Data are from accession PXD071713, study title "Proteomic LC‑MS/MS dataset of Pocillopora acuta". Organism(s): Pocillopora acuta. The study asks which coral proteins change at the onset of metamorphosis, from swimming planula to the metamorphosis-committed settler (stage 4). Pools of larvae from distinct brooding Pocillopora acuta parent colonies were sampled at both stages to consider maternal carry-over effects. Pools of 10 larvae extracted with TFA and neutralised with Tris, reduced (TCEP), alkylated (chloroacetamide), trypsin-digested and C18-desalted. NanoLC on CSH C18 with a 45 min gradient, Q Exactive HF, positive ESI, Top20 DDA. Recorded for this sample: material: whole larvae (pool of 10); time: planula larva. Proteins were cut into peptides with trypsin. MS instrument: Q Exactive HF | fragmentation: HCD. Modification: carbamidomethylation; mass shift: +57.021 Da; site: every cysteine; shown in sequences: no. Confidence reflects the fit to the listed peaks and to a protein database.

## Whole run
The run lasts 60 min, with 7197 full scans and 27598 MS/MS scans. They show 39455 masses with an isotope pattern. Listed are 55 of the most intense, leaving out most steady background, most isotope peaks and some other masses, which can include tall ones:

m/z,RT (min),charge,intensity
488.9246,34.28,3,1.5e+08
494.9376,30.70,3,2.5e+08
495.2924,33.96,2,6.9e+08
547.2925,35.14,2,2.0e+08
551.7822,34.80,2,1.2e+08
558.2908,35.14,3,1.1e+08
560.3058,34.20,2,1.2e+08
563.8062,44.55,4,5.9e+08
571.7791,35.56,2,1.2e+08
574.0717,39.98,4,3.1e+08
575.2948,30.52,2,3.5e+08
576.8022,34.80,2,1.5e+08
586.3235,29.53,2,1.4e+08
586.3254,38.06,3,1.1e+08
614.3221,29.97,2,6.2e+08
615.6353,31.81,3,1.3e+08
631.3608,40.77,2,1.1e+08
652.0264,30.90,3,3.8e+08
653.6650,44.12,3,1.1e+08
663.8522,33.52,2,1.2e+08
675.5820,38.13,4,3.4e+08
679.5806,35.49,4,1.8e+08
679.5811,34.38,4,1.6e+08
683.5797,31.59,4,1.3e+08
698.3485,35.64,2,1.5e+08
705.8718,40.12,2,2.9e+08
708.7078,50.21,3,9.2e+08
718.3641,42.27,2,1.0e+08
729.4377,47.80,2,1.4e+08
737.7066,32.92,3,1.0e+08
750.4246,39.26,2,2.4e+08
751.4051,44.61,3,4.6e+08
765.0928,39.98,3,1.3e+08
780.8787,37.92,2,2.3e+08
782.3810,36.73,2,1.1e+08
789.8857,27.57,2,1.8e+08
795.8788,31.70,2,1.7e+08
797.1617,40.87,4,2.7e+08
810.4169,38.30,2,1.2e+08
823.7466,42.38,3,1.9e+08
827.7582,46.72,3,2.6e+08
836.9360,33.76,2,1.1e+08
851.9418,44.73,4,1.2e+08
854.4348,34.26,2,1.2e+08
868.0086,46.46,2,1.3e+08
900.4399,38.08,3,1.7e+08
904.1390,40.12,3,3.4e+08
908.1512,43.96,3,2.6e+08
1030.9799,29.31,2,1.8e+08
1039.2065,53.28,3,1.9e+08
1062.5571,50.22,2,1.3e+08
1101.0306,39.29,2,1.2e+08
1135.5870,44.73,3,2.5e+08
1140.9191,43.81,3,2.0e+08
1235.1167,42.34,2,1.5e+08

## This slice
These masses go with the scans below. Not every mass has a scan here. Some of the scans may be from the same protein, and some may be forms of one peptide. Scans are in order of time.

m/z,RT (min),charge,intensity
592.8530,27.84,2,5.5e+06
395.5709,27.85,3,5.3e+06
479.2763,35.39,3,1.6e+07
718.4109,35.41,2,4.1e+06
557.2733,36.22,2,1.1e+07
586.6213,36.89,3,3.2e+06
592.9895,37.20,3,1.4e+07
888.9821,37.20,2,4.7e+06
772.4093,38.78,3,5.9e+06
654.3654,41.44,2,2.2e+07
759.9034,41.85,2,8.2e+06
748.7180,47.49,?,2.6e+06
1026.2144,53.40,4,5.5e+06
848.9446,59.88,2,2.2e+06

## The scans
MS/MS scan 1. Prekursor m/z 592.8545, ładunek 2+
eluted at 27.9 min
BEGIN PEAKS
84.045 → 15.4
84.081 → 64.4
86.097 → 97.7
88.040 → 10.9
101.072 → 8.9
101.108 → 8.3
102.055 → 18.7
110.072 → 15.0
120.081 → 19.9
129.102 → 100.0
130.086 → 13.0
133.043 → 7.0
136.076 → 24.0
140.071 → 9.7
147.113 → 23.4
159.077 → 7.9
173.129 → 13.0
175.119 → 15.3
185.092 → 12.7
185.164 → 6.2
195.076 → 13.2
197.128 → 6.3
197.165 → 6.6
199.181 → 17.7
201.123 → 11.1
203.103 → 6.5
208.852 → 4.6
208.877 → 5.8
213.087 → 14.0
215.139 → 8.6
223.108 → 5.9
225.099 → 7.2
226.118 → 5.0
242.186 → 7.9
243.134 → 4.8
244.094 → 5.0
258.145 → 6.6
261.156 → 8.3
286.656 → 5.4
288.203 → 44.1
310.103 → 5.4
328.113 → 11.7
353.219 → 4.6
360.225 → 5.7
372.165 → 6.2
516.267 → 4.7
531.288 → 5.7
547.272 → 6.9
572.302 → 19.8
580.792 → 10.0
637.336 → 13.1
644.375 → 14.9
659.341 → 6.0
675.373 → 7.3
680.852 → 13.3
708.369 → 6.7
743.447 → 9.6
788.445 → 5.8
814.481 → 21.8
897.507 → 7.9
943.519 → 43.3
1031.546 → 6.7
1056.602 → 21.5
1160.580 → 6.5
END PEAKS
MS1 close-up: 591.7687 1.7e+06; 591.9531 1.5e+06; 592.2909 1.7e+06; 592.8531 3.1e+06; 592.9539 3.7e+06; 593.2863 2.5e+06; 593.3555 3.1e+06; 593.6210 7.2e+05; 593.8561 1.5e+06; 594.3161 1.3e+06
Putative peptide: KLEAVIQDLR - 99%
From: LTD domain-containing protein (pdam_00000788, A0A3M6TV08, Pocillopora damicornis)
Peak annotations: 86.097 (Imm-L/I), 84.081 (Imm-K-NH3), 288.203 (y2), 943.519 (y8), 814.481 (y7), 1056.602 (y9), 102.055 (Imm-E), 84.045 (Imm-E-H2O), 175.119 (y1), 644.375 (y5), 88.040 (Imm-D), 743.447 (y6), 101.072 (Imm-Q), 101.108 (a1), 897.507 (b8), 242.186 (b2), 531.288 (y4), 353.219 (b3-H2O)

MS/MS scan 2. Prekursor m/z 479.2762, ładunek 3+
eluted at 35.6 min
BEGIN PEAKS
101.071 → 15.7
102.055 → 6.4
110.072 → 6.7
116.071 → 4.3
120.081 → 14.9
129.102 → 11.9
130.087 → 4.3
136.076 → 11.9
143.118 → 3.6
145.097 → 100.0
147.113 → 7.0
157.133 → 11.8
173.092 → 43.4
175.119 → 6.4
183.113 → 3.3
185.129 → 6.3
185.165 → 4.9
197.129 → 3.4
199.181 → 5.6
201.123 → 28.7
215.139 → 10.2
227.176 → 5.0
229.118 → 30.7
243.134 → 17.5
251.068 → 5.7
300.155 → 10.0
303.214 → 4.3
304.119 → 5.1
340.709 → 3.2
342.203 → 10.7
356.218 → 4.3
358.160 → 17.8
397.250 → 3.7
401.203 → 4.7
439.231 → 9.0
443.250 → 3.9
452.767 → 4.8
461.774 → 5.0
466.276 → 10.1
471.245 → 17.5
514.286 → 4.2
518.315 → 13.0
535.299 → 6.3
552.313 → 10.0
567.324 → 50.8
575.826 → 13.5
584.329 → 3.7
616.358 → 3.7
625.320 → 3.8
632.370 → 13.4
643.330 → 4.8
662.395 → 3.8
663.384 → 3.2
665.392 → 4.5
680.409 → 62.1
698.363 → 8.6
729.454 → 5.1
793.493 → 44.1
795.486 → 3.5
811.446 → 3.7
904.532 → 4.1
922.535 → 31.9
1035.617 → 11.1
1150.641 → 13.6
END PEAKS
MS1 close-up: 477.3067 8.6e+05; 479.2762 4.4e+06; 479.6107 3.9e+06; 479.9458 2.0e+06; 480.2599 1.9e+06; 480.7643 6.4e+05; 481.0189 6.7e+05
Putative peptide: TALDLEILTYRK - 99%
From: LTD domain-containing protein (pdam_00000788, A0A3M6TV08, Pocillopora damicornis)
Peak annotations: 145.097 (a2), 680.409 (y5), 567.324 (y4), 793.493 (y6), 173.092 (b2), 922.535 (y7), 229.118 (int LD), 201.123 (int LD-CO), 358.160 (int DLE), 471.245 (int LDLE), 243.134 (int LE), 1150.641 (y9), 575.826 (y9^2+), 632.370 (y10^2+), 518.315 (y8^2+), 136.076 (Imm-Y), 129.102 (y1-H2O), 157.133 (int AL-CO), 1035.617 (y8), 342.203 (int LDL), 215.139 (int LT), 466.276 (y3), 300.155 (int ALD), 147.113 (y1), 102.055 (Imm-E), 185.129 (int AL), 199.181 (int IL-CO), 461.774 (y7^2+), 227.176 (int IL), 452.767 (y7-H2O^2+), 643.330 (b6), 401.203 (b4), 130.087 (y1-NH3), 356.218 (int LEI), 303.214 (y2), 514.286 (b5), 904.532 (y7-H2O), 625.320 (b6-H2O), 662.395 (y5-H2O), 397.250 (y6^2+), 197.129 (int LT-H2O), 663.384 (y5-NH3), 340.709 (y5^2+)

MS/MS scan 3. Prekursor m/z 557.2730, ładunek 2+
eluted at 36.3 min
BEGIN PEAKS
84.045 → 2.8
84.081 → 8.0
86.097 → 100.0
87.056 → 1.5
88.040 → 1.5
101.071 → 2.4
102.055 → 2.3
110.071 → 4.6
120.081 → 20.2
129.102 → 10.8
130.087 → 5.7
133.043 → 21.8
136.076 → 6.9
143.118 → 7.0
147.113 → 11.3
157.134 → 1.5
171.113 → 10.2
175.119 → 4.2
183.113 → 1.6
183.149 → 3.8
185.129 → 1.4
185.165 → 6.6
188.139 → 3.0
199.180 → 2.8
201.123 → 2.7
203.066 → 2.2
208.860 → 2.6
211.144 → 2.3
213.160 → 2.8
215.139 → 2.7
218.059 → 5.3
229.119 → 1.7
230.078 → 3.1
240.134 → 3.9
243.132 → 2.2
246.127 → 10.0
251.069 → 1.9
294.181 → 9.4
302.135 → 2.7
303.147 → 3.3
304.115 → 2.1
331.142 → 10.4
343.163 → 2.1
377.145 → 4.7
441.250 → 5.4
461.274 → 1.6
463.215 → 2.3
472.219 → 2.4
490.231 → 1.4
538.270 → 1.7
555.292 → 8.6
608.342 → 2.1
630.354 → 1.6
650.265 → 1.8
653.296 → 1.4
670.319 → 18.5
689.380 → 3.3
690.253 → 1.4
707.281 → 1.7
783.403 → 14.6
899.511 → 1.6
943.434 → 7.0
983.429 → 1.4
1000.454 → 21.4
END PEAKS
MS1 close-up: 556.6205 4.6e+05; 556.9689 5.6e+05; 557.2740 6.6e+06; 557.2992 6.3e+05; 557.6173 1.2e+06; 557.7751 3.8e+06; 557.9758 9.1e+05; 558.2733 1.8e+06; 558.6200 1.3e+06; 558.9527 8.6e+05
Putative peptide: LGCIDNFFK - 99%
From: Domain of unknown function DB domain-containing protein (pdam_00017920, A0A3M6TDE0, Pocillopora damicornis)
Peak annotations: 86.097 (Imm-L/I), 133.043 (Imm-C(cam)), 1000.454 (y8), 120.081 (Imm-F), 670.319 (y5), 783.403 (y6), 147.113 (y1), 129.102 (y1-H2O), 331.142 (b3), 171.113 (b2), 294.181 (y2), 555.292 (y4), 84.081 (Imm-K-NH3), 143.118 (a2), 943.434 (y7), 130.087 (y1-NH3), 441.250 (y3), 218.059 (int GC), 377.145 (int DNF), 303.147 (a3), 230.078 (int DN), 201.123 (int ID-CO), 472.219 (y7^2+), 463.215 (y7-H2O^2+), 343.163 (int IDN), 229.119 (int ID), 538.270 (y4-NH3), 88.040 (Imm-D), 87.056 (Imm-N), 653.296 (y5-NH3), 983.429 (y8-NH3), 490.231 (int IDNF)

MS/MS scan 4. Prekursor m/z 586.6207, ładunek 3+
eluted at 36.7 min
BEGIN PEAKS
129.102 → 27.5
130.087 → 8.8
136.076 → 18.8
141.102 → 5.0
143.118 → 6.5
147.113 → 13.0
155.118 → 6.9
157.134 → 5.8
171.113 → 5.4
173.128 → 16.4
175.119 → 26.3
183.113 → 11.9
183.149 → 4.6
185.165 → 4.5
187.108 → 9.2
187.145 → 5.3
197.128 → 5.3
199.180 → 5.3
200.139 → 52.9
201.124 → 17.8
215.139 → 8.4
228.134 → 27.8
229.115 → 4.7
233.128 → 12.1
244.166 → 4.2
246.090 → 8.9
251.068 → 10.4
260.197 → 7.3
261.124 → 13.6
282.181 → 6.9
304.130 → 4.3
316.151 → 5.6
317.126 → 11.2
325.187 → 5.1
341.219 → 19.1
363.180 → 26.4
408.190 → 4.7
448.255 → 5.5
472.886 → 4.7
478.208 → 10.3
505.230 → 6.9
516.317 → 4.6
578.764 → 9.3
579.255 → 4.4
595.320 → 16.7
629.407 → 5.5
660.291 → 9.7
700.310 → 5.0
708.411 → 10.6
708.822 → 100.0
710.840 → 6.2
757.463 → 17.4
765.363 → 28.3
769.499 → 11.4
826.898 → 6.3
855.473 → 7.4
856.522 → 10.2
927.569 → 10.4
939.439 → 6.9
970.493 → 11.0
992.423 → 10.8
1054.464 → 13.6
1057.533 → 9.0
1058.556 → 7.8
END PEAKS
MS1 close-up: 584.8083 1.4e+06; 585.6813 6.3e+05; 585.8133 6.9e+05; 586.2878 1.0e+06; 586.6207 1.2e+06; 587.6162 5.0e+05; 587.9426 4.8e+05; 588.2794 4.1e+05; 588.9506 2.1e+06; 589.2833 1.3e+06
Putative peptide: NLLPYFPYRDDGMR as its M+1 isotope - 99%
From: Lipoxygenase domain-containing protein (pdam_00004231, A0A3M6UG86, Pocillopora damicornis)
Peak annotations: 708.822 (y11^2+), 200.139 (a2), 765.363 (y12^2+), 228.134 (b2), 363.180 (y3), 175.119 (y1), 341.219 (b3), 136.076 (Imm-Y), 261.124 (int PY), 233.128 (int PY-CO), 992.423 (y8-NH3), 478.208 (y4), 660.291 (y10^2+), 578.764 (y9^2+), 505.230 (y8^2+), 700.310 (y11-NH3^2+), 472.886 (y11^3+), 408.190 (int PYF)

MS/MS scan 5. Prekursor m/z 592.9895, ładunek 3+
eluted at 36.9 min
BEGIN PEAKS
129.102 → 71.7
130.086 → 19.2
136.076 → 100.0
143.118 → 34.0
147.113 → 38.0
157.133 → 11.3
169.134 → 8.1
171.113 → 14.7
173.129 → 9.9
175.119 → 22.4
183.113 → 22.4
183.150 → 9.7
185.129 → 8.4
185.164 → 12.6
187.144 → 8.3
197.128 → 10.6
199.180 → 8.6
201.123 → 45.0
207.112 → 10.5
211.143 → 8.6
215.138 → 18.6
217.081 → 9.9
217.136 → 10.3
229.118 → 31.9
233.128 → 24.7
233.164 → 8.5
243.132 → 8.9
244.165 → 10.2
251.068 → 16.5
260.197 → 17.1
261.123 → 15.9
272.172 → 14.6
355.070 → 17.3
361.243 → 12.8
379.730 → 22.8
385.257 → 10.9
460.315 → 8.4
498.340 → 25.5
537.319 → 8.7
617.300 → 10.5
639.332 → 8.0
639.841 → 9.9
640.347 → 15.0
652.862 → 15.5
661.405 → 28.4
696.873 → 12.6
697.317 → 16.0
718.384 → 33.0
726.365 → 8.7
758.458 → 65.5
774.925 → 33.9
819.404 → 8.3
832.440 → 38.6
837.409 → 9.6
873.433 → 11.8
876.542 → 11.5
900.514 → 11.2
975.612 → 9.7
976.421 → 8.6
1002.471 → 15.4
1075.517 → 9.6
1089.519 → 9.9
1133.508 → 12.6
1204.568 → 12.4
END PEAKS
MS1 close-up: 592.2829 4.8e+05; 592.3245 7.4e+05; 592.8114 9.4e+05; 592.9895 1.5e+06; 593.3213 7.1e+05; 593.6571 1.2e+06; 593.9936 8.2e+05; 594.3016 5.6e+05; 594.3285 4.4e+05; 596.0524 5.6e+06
Putative peptide: EKYGYLTYPYLIPR as its M+1 isotope - 90%
From: Lipoxygenase domain-containing protein (pdam_00004231, A0A3M6UG86, Pocillopora damicornis)
Peak annotations: 136.076 (Imm-Y), 758.458 (y6), 661.405 (y5), 498.340 (y4), 379.730 (y6^2+), 175.119 (y1), 272.172 (y2), 385.257 (y3), 837.409 (b7-H2O)

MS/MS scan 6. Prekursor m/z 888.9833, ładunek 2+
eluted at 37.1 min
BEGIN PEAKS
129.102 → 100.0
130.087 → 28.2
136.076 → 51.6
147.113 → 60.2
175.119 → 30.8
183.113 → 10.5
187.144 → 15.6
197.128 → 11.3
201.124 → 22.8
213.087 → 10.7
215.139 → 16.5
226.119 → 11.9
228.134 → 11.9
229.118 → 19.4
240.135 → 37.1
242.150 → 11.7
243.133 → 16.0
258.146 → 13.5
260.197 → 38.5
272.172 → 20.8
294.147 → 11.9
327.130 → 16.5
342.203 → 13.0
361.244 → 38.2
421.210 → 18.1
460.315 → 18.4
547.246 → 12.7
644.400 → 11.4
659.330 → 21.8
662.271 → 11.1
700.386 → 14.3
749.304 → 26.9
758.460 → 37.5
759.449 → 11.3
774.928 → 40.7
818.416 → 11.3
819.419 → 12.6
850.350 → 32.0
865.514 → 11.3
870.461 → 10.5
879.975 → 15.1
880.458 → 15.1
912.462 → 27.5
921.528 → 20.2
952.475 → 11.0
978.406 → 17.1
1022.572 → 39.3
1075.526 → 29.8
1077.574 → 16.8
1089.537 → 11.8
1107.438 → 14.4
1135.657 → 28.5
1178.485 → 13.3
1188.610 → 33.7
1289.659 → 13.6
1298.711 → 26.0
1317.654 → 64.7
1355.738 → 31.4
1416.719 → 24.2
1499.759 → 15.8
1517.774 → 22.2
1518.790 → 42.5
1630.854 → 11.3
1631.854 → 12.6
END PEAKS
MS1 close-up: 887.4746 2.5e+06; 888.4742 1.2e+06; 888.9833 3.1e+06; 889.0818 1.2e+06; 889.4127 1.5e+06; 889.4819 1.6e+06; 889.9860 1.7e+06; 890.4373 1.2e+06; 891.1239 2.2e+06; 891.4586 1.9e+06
Putative peptide: EKYGYLTYPYLIPR as its M+1 isotope - 90%
From: Lipoxygenase domain-containing protein (pdam_00004231, A0A3M6UG86, Pocillopora damicornis)
Peak annotations: 136.076 (Imm-Y), 1518.790 (y12), 1022.572 (y8), 758.460 (y6), 240.135 (b2-H2O), 1355.738 (y11), 175.119 (y1), 1135.657 (y9), 1298.711 (y10), 272.172 (y2), 921.528 (y7), 421.210 (b3), 258.146 (b2)

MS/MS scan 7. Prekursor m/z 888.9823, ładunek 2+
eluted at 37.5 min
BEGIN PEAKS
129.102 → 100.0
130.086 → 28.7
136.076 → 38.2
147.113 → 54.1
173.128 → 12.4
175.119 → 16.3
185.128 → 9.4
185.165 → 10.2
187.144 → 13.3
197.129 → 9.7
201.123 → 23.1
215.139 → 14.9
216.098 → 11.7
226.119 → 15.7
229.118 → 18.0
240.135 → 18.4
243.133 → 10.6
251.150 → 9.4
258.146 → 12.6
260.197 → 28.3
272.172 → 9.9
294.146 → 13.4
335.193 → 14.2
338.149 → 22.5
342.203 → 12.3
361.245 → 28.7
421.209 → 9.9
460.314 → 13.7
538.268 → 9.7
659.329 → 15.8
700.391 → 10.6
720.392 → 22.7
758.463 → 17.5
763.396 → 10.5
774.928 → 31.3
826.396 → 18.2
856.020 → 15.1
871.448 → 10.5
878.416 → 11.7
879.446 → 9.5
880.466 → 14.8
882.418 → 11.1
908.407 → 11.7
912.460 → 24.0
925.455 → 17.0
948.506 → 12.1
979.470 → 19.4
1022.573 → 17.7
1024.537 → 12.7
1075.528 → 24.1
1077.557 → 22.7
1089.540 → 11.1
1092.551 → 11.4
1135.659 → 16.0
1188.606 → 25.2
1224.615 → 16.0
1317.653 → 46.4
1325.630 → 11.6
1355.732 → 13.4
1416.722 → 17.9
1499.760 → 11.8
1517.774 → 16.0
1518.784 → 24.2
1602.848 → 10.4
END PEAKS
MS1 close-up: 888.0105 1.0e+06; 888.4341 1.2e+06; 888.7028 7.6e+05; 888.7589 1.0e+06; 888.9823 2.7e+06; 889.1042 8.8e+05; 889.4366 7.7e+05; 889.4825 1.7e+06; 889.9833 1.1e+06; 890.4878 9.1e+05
Putative peptide: EKYGYLTYPYLIPR as its M+1 isotope - 90%
From: Lipoxygenase domain-containing protein (pdam_00004231, A0A3M6UG86, Pocillopora damicornis)
Peak annotations: 136.076 (Imm-Y), 1518.784 (y12), 240.135 (b2-H2O), 1022.573 (y8), 758.463 (y6), 175.119 (y1), 1135.659 (y9), 1355.732 (y11), 258.146 (b2), 272.172 (y2), 421.209 (b3)

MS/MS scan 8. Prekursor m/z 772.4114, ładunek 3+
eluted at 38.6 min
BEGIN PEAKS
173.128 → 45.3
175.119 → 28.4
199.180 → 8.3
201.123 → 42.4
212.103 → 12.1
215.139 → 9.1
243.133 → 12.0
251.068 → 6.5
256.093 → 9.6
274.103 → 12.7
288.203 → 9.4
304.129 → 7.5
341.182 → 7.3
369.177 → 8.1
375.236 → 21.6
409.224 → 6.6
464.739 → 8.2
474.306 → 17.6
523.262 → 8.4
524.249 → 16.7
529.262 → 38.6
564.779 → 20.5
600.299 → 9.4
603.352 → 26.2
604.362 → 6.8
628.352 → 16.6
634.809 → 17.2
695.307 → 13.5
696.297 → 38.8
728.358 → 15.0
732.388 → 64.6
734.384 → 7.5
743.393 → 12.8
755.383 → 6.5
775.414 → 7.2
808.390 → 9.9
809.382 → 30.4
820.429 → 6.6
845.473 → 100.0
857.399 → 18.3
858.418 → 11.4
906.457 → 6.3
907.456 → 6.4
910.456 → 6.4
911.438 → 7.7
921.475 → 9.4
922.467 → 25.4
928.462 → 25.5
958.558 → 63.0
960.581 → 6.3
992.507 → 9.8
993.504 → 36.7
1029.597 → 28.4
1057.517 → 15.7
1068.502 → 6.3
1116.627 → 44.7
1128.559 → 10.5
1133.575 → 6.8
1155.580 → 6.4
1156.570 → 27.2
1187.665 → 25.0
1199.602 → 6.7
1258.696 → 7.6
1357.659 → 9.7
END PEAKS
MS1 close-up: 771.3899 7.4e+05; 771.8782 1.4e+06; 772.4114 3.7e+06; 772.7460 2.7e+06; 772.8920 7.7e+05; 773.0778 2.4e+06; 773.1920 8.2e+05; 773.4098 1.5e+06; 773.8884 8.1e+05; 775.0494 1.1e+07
Putative peptide: no confident match

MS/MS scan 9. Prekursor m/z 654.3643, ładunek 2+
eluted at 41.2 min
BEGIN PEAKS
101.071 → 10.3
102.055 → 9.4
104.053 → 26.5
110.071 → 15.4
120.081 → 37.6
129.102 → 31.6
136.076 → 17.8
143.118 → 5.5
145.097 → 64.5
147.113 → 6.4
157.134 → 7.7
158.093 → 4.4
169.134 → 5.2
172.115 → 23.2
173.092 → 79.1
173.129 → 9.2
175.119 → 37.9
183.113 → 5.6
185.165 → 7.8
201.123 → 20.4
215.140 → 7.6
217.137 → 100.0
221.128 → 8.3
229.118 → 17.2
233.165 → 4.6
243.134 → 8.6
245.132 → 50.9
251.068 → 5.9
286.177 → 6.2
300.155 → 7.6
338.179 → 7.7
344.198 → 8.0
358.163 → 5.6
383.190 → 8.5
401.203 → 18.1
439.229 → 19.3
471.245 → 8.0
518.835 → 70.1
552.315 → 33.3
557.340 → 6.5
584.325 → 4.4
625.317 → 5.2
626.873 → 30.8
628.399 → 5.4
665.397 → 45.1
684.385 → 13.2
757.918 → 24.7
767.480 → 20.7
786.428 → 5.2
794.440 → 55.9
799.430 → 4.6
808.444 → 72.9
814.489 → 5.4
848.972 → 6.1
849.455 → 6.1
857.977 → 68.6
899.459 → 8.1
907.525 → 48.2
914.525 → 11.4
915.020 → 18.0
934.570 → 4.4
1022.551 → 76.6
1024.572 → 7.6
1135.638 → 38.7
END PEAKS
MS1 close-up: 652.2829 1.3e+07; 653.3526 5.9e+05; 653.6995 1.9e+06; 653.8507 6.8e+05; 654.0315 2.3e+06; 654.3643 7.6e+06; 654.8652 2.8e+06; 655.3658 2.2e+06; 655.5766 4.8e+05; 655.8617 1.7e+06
Compared with scan 2, the neutral mass is about 128.09 Da lighter. The peaks in common include that scan's b2 and b4. Shifted by that mass: scan 2's y2 to 175.119 (y1 here), y3 to 338.179 (y2 here), y4 to 439.229 (y3 here), y5 to 552.315 (y4 here), y6 to 665.397 (y5 here).
Putative peptide: TALDLEILTYR - 99%
From: LTD domain-containing protein (pdam_00000788, A0A3M6TV08, Pocillopora damicornis)
Peak annotations: 173.092 (b2), 1022.551 (y8), 145.097 (a2), 794.440 (y6), 907.525 (y7), 665.397 (y5), 1135.638 (y9), 175.119 (y1), 552.315 (y4), 201.123 (int LD-CO), 439.229 (y3), 401.203 (b4), 136.076 (Imm-Y), 229.118 (int LD), 102.055 (Imm-E), 243.134 (int LE), 383.190 (b4-H2O), 471.245 (int LDLE), 338.179 (y2), 215.140 (int LT), 300.155 (int ALD), 286.177 (b3), 358.163 (int DLE), 625.317 (b6-H2O), 158.093 (y1-NH3)

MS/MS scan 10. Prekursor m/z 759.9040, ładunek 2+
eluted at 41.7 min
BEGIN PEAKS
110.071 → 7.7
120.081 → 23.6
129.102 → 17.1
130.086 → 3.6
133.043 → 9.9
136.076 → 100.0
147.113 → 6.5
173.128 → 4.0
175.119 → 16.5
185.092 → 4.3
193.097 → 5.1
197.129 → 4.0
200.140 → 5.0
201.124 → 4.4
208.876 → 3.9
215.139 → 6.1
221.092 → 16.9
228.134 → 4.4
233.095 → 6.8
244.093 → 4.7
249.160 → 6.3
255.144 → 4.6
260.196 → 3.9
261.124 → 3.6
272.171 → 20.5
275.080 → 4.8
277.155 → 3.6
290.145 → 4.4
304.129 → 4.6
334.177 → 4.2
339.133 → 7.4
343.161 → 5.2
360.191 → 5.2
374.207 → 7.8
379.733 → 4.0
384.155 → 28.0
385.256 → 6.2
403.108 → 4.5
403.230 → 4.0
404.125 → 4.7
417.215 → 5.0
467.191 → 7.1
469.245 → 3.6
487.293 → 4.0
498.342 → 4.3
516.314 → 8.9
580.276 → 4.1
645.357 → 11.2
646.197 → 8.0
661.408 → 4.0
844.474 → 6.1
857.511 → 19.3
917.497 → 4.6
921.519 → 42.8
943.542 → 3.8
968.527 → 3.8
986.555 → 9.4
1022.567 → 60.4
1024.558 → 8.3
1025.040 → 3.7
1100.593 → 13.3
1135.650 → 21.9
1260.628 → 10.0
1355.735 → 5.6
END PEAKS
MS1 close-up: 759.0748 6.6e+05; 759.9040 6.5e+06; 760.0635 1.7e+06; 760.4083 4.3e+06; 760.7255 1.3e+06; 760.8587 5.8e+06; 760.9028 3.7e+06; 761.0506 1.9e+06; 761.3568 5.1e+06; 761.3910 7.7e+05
Putative peptide: YGYLTYPYLIPR - 99%
From: Lipoxygenase domain-containing protein (pdam_00004231, A0A3M6UG86, Pocillopora damicornis)
Peak annotations: 136.076 (Imm-Y), 1022.567 (y8), 921.519 (y7), 384.155 (b3), 1135.650 (y9), 272.171 (y2), 221.092 (b2), 175.119 (y1), 374.207 (int PYL), 249.160 (int YL-CO), 385.256 (y3), 215.139 (int LT), 1355.735 (y11), 193.097 (a2), 255.144 (y2-NH3), 498.342 (y4), 334.177 (int GYL), 580.276 (b5-H2O), 379.733 (y6^2+), 197.129 (int LT-H2O), 487.293 (int PYLI), 661.408 (y5), 261.124 (int YP), 277.155 (int YL)
Another precursor seems to contribute: EMCNEVLELIDR (2+, m/z 760.86): 290.145 (y2), 403.230 (y3), 516.314 (y4), 645.357 (y5), 857.511 (y7), 986.555 (y8), 1100.593 (y9), 1260.628 (y10)

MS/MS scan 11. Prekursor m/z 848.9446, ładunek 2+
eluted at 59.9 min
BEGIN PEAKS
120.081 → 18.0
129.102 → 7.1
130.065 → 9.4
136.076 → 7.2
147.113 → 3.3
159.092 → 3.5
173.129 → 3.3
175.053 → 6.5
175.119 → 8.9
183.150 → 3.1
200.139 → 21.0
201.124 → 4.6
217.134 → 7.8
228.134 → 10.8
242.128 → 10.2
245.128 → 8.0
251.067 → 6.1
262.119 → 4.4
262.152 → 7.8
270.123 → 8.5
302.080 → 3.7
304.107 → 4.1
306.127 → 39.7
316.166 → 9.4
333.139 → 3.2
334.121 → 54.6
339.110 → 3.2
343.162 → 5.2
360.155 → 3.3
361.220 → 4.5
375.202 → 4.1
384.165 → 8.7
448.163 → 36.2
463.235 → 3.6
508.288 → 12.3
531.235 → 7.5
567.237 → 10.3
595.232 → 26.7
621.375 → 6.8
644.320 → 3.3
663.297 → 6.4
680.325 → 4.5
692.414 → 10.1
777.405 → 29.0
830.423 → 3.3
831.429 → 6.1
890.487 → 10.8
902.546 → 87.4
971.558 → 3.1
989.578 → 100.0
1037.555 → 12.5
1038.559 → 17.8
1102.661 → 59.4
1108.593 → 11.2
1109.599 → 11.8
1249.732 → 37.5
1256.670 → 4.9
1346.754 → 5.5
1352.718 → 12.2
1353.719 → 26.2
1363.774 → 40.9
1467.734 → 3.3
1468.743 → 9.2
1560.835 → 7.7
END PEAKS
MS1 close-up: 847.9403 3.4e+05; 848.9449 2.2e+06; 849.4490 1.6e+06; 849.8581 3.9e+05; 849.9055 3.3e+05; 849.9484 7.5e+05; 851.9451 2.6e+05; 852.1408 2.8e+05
Putative peptide: M(+15.99)WNFLSPIALFVSR - 98%
From: Lipoxygenase domain-containing protein (pdam_00004231, A0A3M6UG86, Pocillopora damicornis)
Peak annotations: 989.578 (y9), 902.546 (y8), 1102.661 (y10), 334.121 (b2), 1363.774 (y12), 306.127 (a2), 1249.732 (y11), 448.163 (b3), 595.232 (b4), 120.081 (Imm-F), 508.288 (y4), 567.237 (a4), 692.414 (y6), 175.119 (y1), 384.165 (b3-CH4SO), 270.123 (b2-CH4SO), 262.152 (y2), 531.235 (b4-CH4SO), 621.375 (y5), 1346.754 (y12-NH3), 201.124 (int LS), 361.220 (y3), 262.119 (int NF), 375.202 (int NFL), 159.092 (Imm-W), 173.129 (int LS-CO), 644.320 (b5-CH4SO), 971.558 (y9-H2O)

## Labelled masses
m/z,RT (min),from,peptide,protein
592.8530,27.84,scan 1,KLEAVIQDLR,LTD domain-containing protein (A0A3M6TV08)
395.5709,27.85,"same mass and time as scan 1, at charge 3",KLEAVIQDLR,LTD domain-containing protein (A0A3M6TV08)
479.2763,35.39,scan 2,TALDLEILTYRK,LTD domain-containing protein (A0A3M6TV08)
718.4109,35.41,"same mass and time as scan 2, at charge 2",TALDLEILTYRK,LTD domain-containing protein (A0A3M6TV08)
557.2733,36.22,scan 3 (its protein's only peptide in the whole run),LGCIDNFFK,Domain of unknown function DB domain-containing protein (A0A3M6TDE0) (rests on one peptide)
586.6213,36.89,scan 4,NLLPYFPYRDDGMR as its M+1 isotope,Lipoxygenase domain-containing protein (A0A3M6UG86)
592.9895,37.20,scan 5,EKYGYLTYPYLIPR as its M+1 isotope,Lipoxygenase domain-containing protein (A0A3M6UG86)
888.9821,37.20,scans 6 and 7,EKYGYLTYPYLIPR as its M+1 isotope,Lipoxygenase domain-containing protein (A0A3M6UG86)
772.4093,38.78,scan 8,no label,-
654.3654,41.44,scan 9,TALDLEILTYR,LTD domain-containing protein (A0A3M6TV08)
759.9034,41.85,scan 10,YGYLTYPYLIPR,Lipoxygenase domain-containing protein (A0A3M6UG86)
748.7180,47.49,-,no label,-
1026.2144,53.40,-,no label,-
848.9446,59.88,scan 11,M(+15.99)WNFLSPIALFVSR,Lipoxygenase domain-containing protein (A0A3M6UG86)

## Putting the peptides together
- Scans 1, 2 and 9: 3 peptides of LTD domain-containing protein (pdam_00000788, A0A3M6TV08, Pocillopora damicornis). These scans cover residues 156-165 and 369-380 of its 566 residues.
- Scans 4, 5, 6, 7, 10 and 11: 4 peptides of Lipoxygenase domain-containing protein (pdam_00004231, A0A3M6UG86, Pocillopora damicornis). These scans cover residues 254-267, 374-387 and 565-578 of its 586 residues.